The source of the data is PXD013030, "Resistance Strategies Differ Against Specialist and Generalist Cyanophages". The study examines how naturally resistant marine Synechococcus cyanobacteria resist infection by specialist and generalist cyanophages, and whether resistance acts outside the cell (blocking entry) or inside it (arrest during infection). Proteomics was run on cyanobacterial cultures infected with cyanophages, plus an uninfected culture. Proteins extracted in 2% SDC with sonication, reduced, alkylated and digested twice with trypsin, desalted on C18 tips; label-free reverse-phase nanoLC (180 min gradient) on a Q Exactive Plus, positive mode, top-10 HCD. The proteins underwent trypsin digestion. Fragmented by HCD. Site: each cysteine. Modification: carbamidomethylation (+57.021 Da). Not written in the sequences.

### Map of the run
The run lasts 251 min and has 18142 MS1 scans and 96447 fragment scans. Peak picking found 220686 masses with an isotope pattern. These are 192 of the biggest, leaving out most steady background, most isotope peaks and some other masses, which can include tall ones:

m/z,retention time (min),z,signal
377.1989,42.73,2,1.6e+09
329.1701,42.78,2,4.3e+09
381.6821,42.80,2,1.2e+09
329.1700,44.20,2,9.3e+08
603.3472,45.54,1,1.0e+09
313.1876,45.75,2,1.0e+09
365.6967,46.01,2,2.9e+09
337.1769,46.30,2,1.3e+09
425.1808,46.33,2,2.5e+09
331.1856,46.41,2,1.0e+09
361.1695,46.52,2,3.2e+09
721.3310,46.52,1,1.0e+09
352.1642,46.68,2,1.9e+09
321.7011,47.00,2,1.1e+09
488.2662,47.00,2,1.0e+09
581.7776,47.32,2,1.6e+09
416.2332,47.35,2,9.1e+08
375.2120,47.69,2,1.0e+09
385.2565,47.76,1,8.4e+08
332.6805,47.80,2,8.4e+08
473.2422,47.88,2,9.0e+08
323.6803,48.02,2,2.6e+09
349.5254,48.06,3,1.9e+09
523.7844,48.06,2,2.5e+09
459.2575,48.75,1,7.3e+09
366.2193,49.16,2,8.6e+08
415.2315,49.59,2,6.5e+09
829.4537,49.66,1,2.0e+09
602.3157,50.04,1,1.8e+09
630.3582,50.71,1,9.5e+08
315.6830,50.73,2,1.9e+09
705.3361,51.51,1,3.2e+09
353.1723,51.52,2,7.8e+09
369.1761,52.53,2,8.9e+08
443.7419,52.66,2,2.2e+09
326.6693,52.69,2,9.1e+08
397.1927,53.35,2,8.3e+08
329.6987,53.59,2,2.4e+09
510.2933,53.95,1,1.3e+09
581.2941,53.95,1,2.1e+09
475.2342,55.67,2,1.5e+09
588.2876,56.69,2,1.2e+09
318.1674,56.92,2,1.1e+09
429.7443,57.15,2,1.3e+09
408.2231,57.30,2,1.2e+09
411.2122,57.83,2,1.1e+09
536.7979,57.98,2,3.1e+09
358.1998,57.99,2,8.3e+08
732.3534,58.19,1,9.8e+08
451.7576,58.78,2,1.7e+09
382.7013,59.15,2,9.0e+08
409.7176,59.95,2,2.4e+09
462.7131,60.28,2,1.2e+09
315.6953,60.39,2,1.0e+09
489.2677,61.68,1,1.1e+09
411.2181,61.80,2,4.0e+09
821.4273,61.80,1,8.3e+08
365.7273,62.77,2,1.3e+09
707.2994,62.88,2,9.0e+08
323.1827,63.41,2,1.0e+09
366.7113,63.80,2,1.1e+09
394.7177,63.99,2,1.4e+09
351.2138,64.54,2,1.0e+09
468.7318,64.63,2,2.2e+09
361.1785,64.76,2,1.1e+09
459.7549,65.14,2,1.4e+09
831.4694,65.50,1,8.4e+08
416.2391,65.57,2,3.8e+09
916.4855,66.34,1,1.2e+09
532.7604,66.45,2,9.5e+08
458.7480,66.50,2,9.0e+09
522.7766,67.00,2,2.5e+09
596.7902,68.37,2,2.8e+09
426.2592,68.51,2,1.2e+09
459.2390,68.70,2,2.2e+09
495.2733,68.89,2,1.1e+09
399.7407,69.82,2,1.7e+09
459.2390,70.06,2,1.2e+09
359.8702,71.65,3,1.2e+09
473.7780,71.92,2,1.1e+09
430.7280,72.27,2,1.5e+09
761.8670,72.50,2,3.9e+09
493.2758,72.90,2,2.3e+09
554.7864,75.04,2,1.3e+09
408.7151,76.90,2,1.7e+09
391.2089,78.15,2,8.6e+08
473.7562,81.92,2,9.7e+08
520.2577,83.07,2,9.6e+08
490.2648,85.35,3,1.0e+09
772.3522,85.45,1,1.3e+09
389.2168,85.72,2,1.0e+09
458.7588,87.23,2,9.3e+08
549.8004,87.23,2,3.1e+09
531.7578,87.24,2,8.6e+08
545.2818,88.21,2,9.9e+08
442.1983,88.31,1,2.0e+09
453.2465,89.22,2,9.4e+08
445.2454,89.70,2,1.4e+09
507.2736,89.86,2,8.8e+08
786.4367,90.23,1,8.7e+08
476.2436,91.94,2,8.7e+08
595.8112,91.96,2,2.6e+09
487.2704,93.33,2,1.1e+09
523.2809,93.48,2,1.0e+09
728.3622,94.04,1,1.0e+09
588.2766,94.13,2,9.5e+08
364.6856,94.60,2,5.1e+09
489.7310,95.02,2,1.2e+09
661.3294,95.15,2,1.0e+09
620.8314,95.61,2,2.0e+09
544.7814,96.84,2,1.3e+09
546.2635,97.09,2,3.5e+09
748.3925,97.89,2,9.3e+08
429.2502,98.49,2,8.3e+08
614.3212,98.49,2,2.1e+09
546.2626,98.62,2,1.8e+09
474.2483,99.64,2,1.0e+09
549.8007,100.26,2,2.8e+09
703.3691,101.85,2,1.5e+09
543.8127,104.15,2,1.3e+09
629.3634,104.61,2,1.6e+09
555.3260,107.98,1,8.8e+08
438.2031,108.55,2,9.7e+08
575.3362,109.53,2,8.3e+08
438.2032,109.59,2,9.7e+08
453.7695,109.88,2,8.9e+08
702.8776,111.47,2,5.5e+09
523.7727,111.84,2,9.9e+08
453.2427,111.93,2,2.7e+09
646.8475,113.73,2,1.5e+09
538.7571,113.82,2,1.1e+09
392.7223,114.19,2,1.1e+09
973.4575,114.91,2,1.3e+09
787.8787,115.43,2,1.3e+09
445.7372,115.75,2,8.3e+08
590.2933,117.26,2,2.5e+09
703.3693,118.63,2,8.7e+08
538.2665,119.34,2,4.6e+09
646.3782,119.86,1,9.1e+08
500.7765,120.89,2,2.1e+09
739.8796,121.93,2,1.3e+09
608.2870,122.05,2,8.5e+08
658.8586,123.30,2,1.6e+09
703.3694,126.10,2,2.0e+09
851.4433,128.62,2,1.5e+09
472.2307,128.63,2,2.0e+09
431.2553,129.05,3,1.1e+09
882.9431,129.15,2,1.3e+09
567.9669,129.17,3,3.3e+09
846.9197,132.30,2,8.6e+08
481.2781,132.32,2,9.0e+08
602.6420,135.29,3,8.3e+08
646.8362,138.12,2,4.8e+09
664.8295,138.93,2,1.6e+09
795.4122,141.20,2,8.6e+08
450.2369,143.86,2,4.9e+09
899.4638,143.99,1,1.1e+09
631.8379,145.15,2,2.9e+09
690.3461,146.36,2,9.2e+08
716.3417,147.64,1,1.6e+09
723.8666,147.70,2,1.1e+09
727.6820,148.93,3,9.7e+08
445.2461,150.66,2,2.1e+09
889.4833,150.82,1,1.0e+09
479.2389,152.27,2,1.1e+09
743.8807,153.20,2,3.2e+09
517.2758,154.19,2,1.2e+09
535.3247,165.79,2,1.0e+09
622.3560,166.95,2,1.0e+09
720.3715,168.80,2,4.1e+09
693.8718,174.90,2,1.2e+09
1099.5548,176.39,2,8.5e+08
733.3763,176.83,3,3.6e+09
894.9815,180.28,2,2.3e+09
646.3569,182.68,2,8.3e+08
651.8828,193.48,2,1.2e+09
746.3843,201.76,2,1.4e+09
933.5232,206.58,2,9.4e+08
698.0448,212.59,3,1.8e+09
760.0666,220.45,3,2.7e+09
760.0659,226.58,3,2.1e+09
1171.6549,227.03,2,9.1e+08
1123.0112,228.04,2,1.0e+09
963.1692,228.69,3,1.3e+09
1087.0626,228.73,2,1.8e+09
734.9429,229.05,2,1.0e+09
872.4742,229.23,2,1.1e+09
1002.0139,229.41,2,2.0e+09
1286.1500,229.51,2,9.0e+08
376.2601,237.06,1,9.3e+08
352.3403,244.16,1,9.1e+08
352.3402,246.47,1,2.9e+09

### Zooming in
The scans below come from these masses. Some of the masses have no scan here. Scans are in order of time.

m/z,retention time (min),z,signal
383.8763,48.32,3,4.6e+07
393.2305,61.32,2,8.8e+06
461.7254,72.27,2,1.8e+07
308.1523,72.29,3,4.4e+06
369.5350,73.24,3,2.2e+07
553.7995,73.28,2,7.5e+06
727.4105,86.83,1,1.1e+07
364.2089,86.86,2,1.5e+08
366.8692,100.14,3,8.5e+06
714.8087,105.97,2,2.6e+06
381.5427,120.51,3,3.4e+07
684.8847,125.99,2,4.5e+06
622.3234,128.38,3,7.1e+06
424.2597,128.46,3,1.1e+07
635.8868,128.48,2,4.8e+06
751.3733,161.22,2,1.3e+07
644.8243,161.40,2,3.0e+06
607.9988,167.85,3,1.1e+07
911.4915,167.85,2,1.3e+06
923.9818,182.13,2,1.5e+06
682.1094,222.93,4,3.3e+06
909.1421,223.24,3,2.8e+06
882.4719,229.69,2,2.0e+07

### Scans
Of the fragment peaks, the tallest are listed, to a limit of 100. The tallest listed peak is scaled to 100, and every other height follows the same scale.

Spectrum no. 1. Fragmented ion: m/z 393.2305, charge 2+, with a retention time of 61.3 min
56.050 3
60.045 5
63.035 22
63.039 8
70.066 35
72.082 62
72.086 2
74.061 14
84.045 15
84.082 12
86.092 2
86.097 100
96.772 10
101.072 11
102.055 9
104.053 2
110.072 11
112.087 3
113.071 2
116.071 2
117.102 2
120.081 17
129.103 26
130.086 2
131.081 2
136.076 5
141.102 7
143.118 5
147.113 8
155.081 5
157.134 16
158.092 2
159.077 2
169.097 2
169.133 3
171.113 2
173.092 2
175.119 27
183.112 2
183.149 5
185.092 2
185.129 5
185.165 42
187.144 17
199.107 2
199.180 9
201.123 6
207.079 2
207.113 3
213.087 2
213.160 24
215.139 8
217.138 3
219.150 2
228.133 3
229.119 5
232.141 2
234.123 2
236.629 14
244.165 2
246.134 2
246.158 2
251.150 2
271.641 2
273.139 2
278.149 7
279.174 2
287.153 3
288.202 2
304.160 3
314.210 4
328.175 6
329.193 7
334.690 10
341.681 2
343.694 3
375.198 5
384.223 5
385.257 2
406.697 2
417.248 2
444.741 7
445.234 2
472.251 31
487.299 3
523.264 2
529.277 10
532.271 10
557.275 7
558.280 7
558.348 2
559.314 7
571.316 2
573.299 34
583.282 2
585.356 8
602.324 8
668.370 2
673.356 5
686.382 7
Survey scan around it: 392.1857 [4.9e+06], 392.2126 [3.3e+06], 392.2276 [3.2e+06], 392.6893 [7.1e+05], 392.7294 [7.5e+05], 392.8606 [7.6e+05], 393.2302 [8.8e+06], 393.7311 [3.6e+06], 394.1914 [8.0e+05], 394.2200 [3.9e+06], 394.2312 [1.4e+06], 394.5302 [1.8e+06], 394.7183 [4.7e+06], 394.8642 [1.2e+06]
Labelled peaks:
imm P 70.066
imm V 72.082
imm T 74.061
imm E-H2O 84.045
imm L/I 86.097
imm E 102.055
imm R-NH3 112.087
int PA-CO 141.102
int PA 169.097
int TP-CO 171.113
a2 185.165
int LT-CO 187.144
int TP 199.107
b2 213.160
int LT 215.139
y4++ 236.629
y5-H2O++ 278.149
y5++ 287.153
y2 304.160
b3 314.210
y6-H2O++ 334.690
y6++ 343.694
y3 375.198
prec-H2O++ 384.223
y4 472.251
y5 573.299
y6-H2O 668.370
y6 686.382
Proposed sequence: VLTPARE 90%

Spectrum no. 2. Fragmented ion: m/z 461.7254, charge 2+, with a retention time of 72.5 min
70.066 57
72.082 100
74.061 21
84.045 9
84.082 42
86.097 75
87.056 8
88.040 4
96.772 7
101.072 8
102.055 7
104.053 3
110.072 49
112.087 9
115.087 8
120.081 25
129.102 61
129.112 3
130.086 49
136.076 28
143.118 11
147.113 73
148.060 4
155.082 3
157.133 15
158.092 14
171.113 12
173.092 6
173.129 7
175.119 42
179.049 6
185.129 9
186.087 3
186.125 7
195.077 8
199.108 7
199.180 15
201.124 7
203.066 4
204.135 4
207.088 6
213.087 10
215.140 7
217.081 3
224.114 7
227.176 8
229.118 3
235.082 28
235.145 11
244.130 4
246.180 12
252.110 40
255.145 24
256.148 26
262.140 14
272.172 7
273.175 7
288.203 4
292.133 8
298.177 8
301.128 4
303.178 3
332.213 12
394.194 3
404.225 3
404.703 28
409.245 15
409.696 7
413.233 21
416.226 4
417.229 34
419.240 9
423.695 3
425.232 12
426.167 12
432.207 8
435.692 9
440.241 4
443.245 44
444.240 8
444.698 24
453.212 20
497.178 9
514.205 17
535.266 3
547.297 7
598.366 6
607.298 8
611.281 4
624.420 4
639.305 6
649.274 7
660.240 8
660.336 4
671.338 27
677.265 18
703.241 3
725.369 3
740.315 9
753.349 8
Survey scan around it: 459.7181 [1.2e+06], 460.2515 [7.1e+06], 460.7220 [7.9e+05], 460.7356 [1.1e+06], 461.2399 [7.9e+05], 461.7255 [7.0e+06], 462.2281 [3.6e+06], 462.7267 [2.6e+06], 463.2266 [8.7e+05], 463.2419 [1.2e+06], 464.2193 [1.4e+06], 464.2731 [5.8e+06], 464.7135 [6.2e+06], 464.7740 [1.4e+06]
Labelled peaks:
imm V 72.082
imm K-NH3 84.082
a1 87.056
imm D 88.040
imm H 110.072
imm F 120.081
y1-H2O 129.102
y1-NH3 130.086
imm Y 136.076
y1 147.113
a2 224.114
b2-NH3 235.082
y2 246.180
b2 252.110
y6++ 404.703
y3 409.245
int FDY 426.167
prec-NH3++ 453.212
b4-NH3 497.178
b4 514.205
a5 649.274
b5-NH3 660.240
y5 671.338
b5 677.265
Proposed sequence: NHFDYVK 95%

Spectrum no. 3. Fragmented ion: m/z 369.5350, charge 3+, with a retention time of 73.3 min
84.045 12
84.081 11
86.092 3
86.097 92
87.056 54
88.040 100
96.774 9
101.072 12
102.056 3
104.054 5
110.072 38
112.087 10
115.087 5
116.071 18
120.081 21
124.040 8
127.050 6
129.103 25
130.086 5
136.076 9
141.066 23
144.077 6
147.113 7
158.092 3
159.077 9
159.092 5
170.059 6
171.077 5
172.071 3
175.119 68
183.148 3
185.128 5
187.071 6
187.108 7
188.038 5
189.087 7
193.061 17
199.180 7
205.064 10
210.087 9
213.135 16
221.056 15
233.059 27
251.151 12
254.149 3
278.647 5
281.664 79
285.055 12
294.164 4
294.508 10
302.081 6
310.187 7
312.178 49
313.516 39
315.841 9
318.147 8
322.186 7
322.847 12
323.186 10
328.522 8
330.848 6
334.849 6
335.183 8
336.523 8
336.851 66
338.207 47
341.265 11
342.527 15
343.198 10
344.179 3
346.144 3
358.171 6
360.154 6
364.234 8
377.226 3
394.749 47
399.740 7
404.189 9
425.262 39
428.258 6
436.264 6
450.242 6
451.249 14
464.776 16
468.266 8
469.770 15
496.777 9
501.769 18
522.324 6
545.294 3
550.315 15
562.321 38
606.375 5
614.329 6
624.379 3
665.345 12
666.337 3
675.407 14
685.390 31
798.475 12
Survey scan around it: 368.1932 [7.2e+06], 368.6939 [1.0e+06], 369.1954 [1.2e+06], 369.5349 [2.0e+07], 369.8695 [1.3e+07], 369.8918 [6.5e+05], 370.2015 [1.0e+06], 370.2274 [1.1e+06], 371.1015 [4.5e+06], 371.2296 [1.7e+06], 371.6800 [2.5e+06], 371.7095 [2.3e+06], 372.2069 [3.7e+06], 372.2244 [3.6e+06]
Labelled peaks:
imm L/I 86.097
a1 87.056
imm M 104.054
imm H 110.072
imm R-NH3 112.087
a2 144.077
y1-NH3 158.092
b2 172.071
y1 175.119
int GM[Oxidation] 205.064
y3++ 213.135
int LH 251.151
y4++ 281.664
b3-NH3 302.081
y2 312.178
int GM[Oxidation]L 318.147
y5++ 338.207
int LLH 364.234
y6++ 394.749
y3 425.262
y7-CH4SO++ 436.264
y8-CH4SO++ 464.776
y7++ 468.266
y8++ 496.777
y4-NH3 545.294
y4 562.321
y5 675.407
Proposed sequence: NGM[Oxidation]LLHIHR 99%

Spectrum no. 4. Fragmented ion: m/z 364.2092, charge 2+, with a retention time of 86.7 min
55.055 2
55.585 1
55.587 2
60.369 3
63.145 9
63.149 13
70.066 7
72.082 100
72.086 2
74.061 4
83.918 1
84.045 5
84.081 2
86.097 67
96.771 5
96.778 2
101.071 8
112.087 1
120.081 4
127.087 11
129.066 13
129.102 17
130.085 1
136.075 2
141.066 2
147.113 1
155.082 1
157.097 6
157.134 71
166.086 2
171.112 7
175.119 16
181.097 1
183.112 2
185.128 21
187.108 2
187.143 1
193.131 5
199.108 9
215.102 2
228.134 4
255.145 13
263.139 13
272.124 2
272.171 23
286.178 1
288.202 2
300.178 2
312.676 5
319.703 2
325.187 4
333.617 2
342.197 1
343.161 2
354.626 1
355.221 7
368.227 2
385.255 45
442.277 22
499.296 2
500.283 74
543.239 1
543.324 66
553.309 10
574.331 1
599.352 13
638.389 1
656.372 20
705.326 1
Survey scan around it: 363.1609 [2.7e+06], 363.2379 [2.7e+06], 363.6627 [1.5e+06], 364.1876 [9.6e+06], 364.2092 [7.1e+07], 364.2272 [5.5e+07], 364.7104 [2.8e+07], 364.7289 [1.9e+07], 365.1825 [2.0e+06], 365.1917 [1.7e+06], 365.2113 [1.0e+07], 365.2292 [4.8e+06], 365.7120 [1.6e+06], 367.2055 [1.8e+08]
Labelled peaks:
imm P 70.066
imm V 72.082
imm L/I 86.097
a2 101.071
imm R-NH3 112.087
b2 129.066
int GV-CO 129.102
int GV 157.097
y1 175.119
int VD-CO 187.108
int VD 215.102
b3 228.134
y2-NH3 255.145
int GVD 272.124
y2 272.171
y5++ 300.178
b4 343.161
y3-NH3 368.227
y3 385.255
y4 500.283
y5 599.352
y6 656.372
Proposed sequence: AGVDIPR 95% or AGVDLPR 5%

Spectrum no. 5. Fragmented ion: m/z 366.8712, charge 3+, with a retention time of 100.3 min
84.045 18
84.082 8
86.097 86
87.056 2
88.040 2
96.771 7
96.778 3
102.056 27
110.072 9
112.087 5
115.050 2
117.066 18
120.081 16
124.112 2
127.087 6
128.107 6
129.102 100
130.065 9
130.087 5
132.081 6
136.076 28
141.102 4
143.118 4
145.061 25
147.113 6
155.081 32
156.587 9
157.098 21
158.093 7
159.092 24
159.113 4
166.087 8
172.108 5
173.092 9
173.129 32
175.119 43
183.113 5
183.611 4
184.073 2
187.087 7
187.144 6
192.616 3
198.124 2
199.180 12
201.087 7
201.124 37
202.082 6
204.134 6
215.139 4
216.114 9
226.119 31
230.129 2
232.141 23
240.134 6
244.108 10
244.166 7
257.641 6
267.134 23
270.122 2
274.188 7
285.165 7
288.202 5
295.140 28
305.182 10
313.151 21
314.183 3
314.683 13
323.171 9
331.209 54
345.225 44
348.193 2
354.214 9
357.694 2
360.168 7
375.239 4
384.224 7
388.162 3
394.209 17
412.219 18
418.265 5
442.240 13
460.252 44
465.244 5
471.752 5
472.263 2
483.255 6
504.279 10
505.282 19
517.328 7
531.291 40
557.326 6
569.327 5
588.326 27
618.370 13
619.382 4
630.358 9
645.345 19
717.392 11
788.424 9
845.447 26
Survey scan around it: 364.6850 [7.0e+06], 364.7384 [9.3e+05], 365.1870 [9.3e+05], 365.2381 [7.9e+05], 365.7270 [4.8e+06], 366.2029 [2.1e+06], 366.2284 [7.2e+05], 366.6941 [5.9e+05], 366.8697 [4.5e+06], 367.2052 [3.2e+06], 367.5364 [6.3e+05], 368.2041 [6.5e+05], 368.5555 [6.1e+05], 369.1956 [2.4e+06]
Labelled peaks:
imm E-H2O 84.045
imm E 102.056
imm R-NH3 112.087
a2 129.102
b2 157.098
y1-NH3 158.093
y1 175.119
int PGA 226.119
y2 274.188
int PGAS 313.151
y3-NH3 314.183
y3 331.209
int PGASV 412.219
y4-H2O 442.240
y4 460.252
y10++ 471.752
int PGASVA 483.255
y5 531.291
y6 630.358
y7 717.392
y8 788.424
y9 845.447
Proposed sequence: GVPGASVAEGVR 99%

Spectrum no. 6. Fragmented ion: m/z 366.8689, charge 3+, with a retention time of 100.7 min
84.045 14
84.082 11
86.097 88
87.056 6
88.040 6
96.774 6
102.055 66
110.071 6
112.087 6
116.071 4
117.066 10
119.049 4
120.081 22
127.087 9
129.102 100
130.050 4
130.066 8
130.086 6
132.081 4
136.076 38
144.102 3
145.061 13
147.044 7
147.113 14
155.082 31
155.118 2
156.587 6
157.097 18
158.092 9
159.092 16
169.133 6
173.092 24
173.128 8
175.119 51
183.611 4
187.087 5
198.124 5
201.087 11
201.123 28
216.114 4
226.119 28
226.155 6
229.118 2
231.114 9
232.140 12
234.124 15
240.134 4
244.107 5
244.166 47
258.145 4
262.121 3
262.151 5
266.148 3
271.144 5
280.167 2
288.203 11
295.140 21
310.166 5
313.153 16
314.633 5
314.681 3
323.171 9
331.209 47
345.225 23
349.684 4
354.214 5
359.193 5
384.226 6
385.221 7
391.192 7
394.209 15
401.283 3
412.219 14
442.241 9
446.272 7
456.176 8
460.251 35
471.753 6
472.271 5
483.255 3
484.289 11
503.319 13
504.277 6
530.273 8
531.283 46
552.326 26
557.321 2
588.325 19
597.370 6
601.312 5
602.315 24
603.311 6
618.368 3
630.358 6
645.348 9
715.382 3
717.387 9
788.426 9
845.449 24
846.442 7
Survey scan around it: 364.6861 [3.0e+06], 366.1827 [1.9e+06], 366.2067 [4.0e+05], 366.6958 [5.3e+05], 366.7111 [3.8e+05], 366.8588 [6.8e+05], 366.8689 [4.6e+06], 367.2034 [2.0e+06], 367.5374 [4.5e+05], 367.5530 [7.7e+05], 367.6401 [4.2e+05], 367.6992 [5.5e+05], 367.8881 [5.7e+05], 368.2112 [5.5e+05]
Same precursor as scan 5 and at about the same time. The peaks in common include scan 5's y3, y4, y5, y6, y7, y8, y9 and y10++.
Labelled peaks:
imm E-H2O 84.045
imm E 102.055
imm R-NH3 112.087
a2 129.102
b2 157.097
y1-NH3 158.092
y1 175.119
int PGA 226.119
a3 226.155
int ASV-H2O 240.134
int ASV 258.145
y5++ 266.148
int PGAS 313.153
y3 331.209
int PGASV 412.219
y4-H2O 442.241
y4 460.251
y10++ 471.753
int PGASVA 483.255
y5 531.283
y6 630.358
y7 717.387
y8 788.426
y9 845.449
Proposed sequence: GVPGASVAEGVR 99%

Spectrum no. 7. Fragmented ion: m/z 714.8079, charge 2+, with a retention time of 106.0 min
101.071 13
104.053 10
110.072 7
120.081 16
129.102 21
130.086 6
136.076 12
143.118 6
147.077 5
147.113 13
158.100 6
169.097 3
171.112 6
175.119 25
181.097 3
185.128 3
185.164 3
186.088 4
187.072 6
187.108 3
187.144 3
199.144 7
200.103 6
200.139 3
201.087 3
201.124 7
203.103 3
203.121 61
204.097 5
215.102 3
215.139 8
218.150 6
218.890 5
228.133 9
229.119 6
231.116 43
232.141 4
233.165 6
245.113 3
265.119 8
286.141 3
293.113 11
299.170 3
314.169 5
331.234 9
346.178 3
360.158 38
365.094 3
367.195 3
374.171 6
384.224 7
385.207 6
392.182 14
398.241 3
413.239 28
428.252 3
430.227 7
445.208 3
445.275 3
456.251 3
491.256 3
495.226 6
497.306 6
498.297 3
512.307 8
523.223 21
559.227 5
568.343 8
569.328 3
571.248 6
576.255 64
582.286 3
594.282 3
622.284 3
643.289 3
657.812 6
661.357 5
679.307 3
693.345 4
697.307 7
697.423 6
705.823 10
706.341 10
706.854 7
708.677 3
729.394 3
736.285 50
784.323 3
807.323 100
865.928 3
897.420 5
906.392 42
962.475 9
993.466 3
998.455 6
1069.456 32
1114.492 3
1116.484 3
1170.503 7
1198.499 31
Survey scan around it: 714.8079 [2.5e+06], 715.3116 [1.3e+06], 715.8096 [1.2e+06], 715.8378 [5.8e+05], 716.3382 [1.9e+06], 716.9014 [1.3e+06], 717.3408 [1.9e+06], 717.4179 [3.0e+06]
Labelled peaks:
imm M 104.053
imm Y 136.076
int VA-CO 143.118
int VA 171.112
y1 175.119
int VE-CO 201.124
a2 203.121
int VE 229.119
b2 231.116
y2 232.141
int EY-CO 265.119
int EY 293.113
b3 360.158
int VEY-H2O 374.171
int VEY 392.182
a4 495.226
b4 523.223
y5-NH3 559.227
y5 576.255
b5 622.284
y6 736.285
y7 807.323
y8 906.392
y9 1069.456
y10 1198.499
Proposed sequence: MVEYVACPSCGR 99%

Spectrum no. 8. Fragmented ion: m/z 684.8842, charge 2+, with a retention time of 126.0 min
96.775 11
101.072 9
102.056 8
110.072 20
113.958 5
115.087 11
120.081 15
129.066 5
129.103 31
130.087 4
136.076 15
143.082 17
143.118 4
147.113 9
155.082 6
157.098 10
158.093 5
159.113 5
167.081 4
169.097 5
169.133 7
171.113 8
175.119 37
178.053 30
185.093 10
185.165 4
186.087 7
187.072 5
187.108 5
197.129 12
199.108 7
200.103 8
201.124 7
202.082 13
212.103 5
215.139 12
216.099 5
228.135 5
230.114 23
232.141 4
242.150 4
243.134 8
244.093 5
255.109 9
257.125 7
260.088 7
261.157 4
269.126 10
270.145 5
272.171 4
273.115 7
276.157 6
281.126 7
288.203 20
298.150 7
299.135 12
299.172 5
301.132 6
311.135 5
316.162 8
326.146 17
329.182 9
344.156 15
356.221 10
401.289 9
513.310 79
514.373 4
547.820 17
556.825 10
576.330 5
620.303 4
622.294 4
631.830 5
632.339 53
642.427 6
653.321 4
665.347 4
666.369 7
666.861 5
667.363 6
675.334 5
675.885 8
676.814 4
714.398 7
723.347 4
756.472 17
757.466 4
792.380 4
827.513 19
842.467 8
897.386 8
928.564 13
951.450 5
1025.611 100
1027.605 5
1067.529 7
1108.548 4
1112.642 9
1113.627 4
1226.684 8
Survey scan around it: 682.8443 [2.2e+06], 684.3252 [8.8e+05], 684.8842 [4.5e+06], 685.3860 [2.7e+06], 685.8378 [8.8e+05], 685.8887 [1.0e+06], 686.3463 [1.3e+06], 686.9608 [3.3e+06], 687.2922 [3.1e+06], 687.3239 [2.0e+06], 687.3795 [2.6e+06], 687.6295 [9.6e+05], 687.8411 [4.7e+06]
Labelled peaks:
imm Q 101.072
a2 115.087
int AG 129.066
b2 143.082
int SP-CO 157.098
y1-NH3 158.093
int SP-H2O 167.081
int PT-CO 171.113
y1 175.119
int SP 185.093
int AN 186.087
int PT 199.108
b3 200.103
int GGS 202.082
int QL 242.150
b4 257.125
int PTA 270.145
y2 288.203
int GGSP 299.135
a5 316.162
b5-H2O 326.146
b5 344.156
y3 401.289
y9++ 513.310
y4 514.373
y10-H2O++ 547.820
y10++ 556.825
y11-H2O++ 576.330
y5 642.427
prec-H2O++ 675.885
y6 756.472
y7 827.513
y8 928.564
b11-NH3 951.450
y9 1025.611
y10 1112.642
y12 1226.684
Proposed sequence: AAGGSPTANQLILR 99%

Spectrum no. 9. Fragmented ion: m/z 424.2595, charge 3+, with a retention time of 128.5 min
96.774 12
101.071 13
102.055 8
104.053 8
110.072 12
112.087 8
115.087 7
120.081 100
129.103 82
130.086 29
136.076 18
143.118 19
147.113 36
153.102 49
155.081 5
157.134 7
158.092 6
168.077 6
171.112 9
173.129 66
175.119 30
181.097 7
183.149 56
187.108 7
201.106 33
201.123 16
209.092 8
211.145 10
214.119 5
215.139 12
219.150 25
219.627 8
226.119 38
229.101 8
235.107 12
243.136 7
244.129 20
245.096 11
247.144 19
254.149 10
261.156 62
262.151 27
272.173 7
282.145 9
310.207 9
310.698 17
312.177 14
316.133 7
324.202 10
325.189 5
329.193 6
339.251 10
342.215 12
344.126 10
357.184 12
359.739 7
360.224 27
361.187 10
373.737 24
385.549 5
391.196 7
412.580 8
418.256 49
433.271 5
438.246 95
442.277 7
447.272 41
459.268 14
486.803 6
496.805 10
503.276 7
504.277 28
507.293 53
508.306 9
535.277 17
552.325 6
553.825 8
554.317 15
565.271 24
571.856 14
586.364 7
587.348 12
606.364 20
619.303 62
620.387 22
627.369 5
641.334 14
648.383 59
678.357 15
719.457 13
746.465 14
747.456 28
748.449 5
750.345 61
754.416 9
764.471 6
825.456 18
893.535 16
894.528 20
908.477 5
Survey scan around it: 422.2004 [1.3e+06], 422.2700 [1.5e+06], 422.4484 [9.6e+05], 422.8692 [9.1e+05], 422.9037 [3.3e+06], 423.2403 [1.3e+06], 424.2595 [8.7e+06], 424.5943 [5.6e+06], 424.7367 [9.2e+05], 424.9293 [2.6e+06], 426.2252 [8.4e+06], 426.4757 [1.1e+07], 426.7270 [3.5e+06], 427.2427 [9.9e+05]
Labelled peaks:
a1 101.071
imm R-NH3 112.087
imm F 120.081
y1-H2O 129.103
y1-NH3 130.086
int GL-CO 143.118
y1 147.113
a2 158.092
b2-H2O 168.077
int GL 171.112
int PI-CO 183.149
int PI 211.145
int VN 214.119
int VF-CO 219.150
b4-NH3++ 219.627
y2-NH3 244.129
int VF 247.144
y4++ 254.149
y2 261.156
b3-NH3 282.145
b6-H2O++ 324.202
y3-H2O 342.215
y3 360.224
int FVN 361.187
b7-H2O++ 373.737
prec-H2O+++ 418.256
b4-NH3 438.246
b8-H2O++ 447.272
y8++ 486.803
b9-H2O++ 496.805
y4 507.293
b5 552.325
b10-H2O++ 553.825
b10-NH3++ 554.317
y10++ 571.856
y5 606.364
b6-NH3 648.383
b7-H2O 746.465
b7-NH3 747.456
b7 764.471
b8-H2O 893.535
b8-NH3 894.528
Proposed sequence: QGLRPIVFVNK 99%

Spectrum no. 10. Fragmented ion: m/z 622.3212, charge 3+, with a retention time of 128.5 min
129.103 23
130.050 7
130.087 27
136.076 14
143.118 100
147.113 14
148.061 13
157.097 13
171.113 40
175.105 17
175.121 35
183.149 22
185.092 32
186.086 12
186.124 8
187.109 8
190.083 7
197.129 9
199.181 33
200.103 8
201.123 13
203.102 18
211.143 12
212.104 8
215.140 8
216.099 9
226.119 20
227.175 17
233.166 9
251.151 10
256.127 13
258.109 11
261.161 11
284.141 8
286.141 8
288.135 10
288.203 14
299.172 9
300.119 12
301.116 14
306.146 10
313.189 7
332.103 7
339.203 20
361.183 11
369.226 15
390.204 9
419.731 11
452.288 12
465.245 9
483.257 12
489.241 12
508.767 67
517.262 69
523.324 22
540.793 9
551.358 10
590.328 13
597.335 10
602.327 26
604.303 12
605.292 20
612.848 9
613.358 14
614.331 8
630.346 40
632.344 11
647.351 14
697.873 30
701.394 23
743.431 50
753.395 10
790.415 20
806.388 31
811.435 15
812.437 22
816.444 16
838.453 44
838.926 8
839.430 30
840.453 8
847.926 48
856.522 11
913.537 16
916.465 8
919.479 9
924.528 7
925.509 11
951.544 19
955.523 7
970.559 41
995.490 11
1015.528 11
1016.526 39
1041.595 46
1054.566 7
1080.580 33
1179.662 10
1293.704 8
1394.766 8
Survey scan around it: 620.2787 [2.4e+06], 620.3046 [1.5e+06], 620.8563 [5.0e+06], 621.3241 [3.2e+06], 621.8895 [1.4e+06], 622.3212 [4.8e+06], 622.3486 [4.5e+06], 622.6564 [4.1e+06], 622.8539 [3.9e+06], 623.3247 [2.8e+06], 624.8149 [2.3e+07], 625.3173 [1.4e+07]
Labelled peaks:
a2 143.118
b2 171.113
y1 175.121
b3 286.141
int LQG 299.172
int DGQ 301.116
y3 361.183
y7++ 419.731
y4 489.241
y9++ 540.793
y10++ 590.328
y5 602.327
y11++ 647.351
y12++ 697.873
y6 701.394
y13-NH3++ 753.395
y14++ 790.415
y7 838.453
y15-H2O++ 838.926
y15++ 847.926
y8 951.544
y9 1080.580
y10 1179.662
y11 1293.704
Proposed sequence: AVDGQTNVEIHVLQGER 99%

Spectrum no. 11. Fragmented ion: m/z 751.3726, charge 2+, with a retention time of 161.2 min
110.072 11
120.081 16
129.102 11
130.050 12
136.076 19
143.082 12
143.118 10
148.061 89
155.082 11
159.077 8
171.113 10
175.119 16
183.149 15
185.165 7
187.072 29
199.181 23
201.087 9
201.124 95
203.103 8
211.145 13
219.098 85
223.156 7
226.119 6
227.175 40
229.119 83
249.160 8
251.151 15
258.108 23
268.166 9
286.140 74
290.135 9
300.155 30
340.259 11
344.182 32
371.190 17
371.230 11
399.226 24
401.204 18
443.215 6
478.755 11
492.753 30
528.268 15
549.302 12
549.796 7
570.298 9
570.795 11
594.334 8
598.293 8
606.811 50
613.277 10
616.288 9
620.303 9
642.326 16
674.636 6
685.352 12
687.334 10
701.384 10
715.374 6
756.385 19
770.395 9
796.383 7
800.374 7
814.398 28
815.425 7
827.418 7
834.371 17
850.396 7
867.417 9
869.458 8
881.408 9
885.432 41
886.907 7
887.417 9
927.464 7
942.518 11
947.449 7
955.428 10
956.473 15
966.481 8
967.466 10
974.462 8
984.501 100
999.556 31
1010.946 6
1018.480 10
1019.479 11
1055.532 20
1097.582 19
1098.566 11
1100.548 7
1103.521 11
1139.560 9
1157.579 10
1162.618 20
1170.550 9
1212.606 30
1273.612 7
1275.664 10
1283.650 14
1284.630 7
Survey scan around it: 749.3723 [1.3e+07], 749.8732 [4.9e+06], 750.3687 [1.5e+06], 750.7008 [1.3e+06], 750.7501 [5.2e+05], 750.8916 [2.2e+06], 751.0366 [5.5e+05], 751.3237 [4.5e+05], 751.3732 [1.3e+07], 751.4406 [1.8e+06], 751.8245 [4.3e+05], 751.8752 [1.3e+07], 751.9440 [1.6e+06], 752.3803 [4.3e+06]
Labelled peaks:
y1-H2O 130.050
int AA 143.082
int LG-CO 143.118
y1 148.061
int DA-CO 159.077
int LG 171.113
int DA 187.072
y2-H2O 201.087
a2 201.124
y2 219.098
b2 229.119
int DAA 258.108
b3 286.140
y3 290.135
int GLE 300.155
int LDAA 371.190
a4 371.230
b4 399.226
b8++ 443.215
b9++ 492.753
b5 528.268
b10++ 549.302
b11-NH3++ 598.293
b11++ 606.811
b12++ 642.326
y13-NH3++ 685.352
b7 770.395
b8-H2O 867.417
b8 885.432
y9-H2O 956.473
b9-H2O 966.481
b9-NH3 967.466
b9 984.501
b10 1097.582
y10 1103.521
b11 1212.606
y12 1273.612
b12 1283.650
Proposed sequence: DLGLENKDVLDAAE 99%

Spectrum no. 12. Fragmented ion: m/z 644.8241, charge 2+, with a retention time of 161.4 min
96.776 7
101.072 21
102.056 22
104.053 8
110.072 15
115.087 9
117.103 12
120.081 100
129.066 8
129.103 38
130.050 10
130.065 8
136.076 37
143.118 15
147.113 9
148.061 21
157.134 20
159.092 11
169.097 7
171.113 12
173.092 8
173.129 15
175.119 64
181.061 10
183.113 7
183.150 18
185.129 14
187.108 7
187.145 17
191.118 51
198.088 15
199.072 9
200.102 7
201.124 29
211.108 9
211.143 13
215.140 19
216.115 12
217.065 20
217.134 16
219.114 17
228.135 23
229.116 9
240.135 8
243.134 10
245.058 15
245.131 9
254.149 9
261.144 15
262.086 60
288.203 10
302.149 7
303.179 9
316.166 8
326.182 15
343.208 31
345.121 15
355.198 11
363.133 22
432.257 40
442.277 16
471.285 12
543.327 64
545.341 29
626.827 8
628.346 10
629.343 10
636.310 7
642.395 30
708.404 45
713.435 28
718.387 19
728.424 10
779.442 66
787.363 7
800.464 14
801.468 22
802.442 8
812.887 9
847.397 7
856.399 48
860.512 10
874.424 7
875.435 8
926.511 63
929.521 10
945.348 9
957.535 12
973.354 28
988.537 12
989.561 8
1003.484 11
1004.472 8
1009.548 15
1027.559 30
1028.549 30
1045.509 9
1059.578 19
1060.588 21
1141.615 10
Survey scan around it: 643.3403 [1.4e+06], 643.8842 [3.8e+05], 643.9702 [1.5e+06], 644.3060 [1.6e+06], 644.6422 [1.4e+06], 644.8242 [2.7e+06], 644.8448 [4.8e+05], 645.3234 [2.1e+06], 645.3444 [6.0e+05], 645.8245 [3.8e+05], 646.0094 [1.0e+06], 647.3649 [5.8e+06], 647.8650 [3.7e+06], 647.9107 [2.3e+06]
Labelled peaks:
imm M 104.053
imm F 120.081
imm Y 136.076
y1 175.119
b2-CH4SO 198.088
b2-NH3 245.058
b2 262.086
y2 288.203
b3-H2O 345.121
b3 363.133
y4 432.257
y5 545.341
prec-NH3++ 636.310
y6 708.404
y7 779.442
y8 926.511
y9-H2O 1009.548
y9 1027.559
Proposed sequence: M[Oxidation]NTFAYIGSIR 99%

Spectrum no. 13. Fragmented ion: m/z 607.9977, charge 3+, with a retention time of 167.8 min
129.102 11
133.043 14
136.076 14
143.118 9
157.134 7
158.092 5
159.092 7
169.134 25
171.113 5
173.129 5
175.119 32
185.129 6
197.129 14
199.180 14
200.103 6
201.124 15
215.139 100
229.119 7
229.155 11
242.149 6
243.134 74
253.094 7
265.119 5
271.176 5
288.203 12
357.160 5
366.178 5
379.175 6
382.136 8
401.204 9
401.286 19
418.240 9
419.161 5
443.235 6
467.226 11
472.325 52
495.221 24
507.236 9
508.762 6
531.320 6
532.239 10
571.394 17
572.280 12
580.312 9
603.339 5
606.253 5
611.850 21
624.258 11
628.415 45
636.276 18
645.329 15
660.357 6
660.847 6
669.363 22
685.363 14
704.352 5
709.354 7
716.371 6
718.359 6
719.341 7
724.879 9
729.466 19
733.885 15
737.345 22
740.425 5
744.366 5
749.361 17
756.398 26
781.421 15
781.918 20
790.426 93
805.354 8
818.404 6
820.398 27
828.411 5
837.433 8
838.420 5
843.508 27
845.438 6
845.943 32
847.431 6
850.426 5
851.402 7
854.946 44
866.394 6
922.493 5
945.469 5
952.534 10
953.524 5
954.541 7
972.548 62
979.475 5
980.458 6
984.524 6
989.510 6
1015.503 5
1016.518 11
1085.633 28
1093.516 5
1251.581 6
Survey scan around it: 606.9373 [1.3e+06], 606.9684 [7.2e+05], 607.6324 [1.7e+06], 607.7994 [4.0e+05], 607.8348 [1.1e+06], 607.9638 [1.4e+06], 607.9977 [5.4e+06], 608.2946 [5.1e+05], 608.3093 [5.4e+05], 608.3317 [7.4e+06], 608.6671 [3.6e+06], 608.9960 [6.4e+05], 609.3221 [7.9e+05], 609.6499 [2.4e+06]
Labelled peaks:
int VA-CO 143.118
int AL-CO 157.134
y1-NH3 158.092
int VA 171.113
y1 175.119
int AL 185.129
a2 215.139
b2 243.134
int DH 253.094
y2-NH3 271.176
y2 288.203
int DHI 366.178
int EDH 382.136
y3 401.286
y4 472.325
int LEDH 495.221
y5 571.394
y11-NH3++ 603.339
y11++ 611.850
y6 628.415
y12-H2O++ 660.357
y12-NH3++ 660.847
y12++ 669.363
a6 709.354
b6-H2O 719.341
y13-H2O++ 724.879
y7 729.466
y13++ 733.885
b6 737.345
y14-H2O++ 781.421
y14-NH3++ 781.918
y14++ 790.426
y8 843.508
y15-H2O++ 845.943
b7 850.426
y15++ 854.946
y9-H2O 954.541
y9 972.548
b8 979.475
y10 1085.633
b9 1093.516
b11 1251.581
Proposed sequence: IELEDHIENTGVALIR 99%

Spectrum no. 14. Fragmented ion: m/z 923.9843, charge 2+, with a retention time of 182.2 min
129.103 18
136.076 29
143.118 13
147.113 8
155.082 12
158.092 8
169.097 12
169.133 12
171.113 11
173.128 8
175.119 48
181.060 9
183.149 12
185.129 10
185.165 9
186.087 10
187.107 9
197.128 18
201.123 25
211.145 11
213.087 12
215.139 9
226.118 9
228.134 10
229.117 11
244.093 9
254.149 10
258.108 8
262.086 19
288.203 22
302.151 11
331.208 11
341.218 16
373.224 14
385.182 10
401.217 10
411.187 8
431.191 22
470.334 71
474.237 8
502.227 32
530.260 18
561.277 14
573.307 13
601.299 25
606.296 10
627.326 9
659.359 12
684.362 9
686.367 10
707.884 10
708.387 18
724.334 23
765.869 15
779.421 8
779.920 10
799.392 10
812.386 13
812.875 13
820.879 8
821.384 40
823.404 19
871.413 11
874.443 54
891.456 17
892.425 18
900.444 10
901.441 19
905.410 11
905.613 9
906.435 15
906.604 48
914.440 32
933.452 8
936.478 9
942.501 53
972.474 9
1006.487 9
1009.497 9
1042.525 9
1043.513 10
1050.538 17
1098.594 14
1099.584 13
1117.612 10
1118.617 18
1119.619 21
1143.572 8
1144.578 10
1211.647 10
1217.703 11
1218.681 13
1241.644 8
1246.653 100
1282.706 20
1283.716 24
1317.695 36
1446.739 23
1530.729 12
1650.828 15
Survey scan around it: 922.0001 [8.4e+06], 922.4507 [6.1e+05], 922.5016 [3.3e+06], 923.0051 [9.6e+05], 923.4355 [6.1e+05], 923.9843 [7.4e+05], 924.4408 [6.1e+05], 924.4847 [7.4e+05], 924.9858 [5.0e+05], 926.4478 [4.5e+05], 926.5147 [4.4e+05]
Labelled peaks:
imm Y 136.076
y1-NH3 158.092
a2 169.133
y1 175.119
b2 197.128
b3 254.149
int PGF 302.151
a4 373.224
b4 401.217
int PGFE 431.191
y4 474.237
int PGFEA 502.227
b5 530.260
y5 561.277
a6 573.307
b6 601.299
y12++ 659.359
y6 724.334
b8-H2O 779.421
y7 823.404
y16++ 874.443
y8 936.478
y9 1050.538
y11 1246.653
y12 1317.695
y13 1446.739
y15 1650.828
Proposed sequence: VPGFEAPVNLVYSQGNR 99%

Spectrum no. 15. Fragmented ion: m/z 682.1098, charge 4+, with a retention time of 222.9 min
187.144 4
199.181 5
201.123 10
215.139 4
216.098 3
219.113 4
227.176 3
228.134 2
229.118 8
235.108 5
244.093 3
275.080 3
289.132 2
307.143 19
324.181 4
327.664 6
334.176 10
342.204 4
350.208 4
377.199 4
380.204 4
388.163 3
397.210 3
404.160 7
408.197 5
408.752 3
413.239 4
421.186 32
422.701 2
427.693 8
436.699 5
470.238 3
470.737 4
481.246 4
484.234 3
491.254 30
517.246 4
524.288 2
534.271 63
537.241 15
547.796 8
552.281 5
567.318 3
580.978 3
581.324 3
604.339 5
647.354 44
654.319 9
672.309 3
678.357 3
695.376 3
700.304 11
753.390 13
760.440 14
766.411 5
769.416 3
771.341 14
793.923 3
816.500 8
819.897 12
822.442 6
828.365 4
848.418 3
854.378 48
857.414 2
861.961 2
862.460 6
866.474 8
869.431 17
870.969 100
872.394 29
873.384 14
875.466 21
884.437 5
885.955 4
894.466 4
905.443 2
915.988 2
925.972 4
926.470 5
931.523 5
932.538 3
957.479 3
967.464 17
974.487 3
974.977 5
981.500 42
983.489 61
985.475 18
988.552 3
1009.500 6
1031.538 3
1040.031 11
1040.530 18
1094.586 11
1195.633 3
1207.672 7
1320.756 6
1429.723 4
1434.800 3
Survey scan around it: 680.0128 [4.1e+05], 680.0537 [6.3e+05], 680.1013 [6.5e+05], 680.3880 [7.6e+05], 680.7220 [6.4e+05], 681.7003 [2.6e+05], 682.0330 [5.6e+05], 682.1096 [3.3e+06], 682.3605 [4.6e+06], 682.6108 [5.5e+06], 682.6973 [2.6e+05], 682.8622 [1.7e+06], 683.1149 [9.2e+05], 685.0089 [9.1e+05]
Labelled peaks:
int TI-CO 187.144
int IL-CO 199.181
int LD-CO 201.123
int TI 215.139
int IL 227.176
int LN 228.134
int LD 229.118
int YA 235.108
int NC 275.080
y2-H2O 289.132
y2 307.143
y5++ 324.181
int LDI 342.204
a4 380.204
int LNC 388.163
y3-NH3 404.160
b4 408.197
y3 421.186
b8-H2O++ 427.693
b8++ 436.699
b9-H2O++ 484.234
y4-NH3 517.246
y4 534.271
b5 537.241
y15+++ 580.978
y5 647.354
int PGVRED 654.319
a6 672.309
b6 700.304
y6 760.440
b7 771.341
b15++ 819.897
y14++ 822.442
b8-H2O 854.378
y15-H2O++ 861.961
y15-NH3++ 862.460
b16++ 869.431
y15++ 870.969
b8 872.394
y7 875.466
b17++ 925.972
b17++ M+1 926.470
a9 957.479
b9-H2O 967.464
b18-H2O++ 974.487
b18-NH3++ 974.977
b18++ 983.489
b9 985.475
y8 988.552
b19++ 1040.031
b19++ M+1 1040.530
Proposed sequence: GVNHEYATIPGVREDVLDILLNCK 99%

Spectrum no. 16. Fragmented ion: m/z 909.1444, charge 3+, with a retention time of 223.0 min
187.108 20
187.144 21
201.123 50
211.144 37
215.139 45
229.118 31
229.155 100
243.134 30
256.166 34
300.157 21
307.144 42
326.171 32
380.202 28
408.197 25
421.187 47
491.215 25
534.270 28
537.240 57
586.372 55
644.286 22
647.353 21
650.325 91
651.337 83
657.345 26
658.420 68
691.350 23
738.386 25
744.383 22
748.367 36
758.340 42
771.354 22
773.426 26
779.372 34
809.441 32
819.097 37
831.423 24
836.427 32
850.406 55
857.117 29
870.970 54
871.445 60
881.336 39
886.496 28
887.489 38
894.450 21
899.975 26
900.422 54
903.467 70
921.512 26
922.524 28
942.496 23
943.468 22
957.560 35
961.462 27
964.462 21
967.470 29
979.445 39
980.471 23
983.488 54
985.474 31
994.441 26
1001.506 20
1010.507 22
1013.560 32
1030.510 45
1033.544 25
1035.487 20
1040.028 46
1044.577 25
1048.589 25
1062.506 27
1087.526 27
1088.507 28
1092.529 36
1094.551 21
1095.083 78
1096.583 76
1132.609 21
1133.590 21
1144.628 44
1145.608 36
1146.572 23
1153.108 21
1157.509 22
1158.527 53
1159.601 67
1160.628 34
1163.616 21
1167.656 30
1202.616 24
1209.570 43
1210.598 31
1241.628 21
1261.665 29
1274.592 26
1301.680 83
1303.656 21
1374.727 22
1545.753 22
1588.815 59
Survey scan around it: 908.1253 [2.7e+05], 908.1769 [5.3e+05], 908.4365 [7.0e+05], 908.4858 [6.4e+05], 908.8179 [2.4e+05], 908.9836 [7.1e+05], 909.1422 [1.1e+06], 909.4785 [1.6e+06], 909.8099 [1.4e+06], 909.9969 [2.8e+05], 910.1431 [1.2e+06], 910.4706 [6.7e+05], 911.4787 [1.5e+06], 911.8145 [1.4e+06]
The same neutral mass as scan 15, in a different charge state and at about the same time. Recurring here: scan 15's b9, b18++, b19++, y2, y3, y4, y5 and y15++.
Labelled peaks:
y2 307.144
a4 380.202
b4 408.197
y3 421.187
y4 534.270
b5 537.240
y5 647.353
y11-H2O++ 657.345
y21+++ 819.097
y15++ 870.970
prec-NH3+++ 903.467
b9-H2O 967.470
b18++ 983.488
b9 985.474
y18++ 1013.560
b19++ 1040.028
y19++ 1095.083
b20++ 1096.583
b21++ 1153.108
y20++ 1159.601
Proposed sequence: GVNHEYATIPGVREDVLDILLNCK 90%

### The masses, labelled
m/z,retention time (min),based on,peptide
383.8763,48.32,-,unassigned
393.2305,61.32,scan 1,VLTPARE
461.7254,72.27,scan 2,NHFDYVK
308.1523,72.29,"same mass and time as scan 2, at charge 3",NHFDYVK
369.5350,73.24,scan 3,NGM[Oxidation]LLHIHR
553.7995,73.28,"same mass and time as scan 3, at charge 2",NGM[Oxidation]LLHIHR
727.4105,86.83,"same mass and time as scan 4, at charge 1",AGVDIPR
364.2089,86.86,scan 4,AGVDIPR
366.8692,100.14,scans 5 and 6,GVPGASVAEGVR
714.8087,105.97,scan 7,MVEYVACPSCGR
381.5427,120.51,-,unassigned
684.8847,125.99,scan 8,AAGGSPTANQLILR
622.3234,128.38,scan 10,AVDGQTNVEIHVLQGER
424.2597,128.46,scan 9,QGLRPIVFVNK
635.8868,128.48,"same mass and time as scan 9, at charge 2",QGLRPIVFVNK
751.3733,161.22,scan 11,DLGLENKDVLDAAE
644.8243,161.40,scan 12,M[Oxidation]NTFAYIGSIR
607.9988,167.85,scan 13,IELEDHIENTGVALIR
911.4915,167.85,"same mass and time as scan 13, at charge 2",IELEDHIENTGVALIR
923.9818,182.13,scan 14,VPGFEAPVNLVYSQGNR
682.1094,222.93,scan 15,GVNHEYATIPGVREDVLDILLNCK
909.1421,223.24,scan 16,GVNHEYATIPGVREDVLDILLNCK
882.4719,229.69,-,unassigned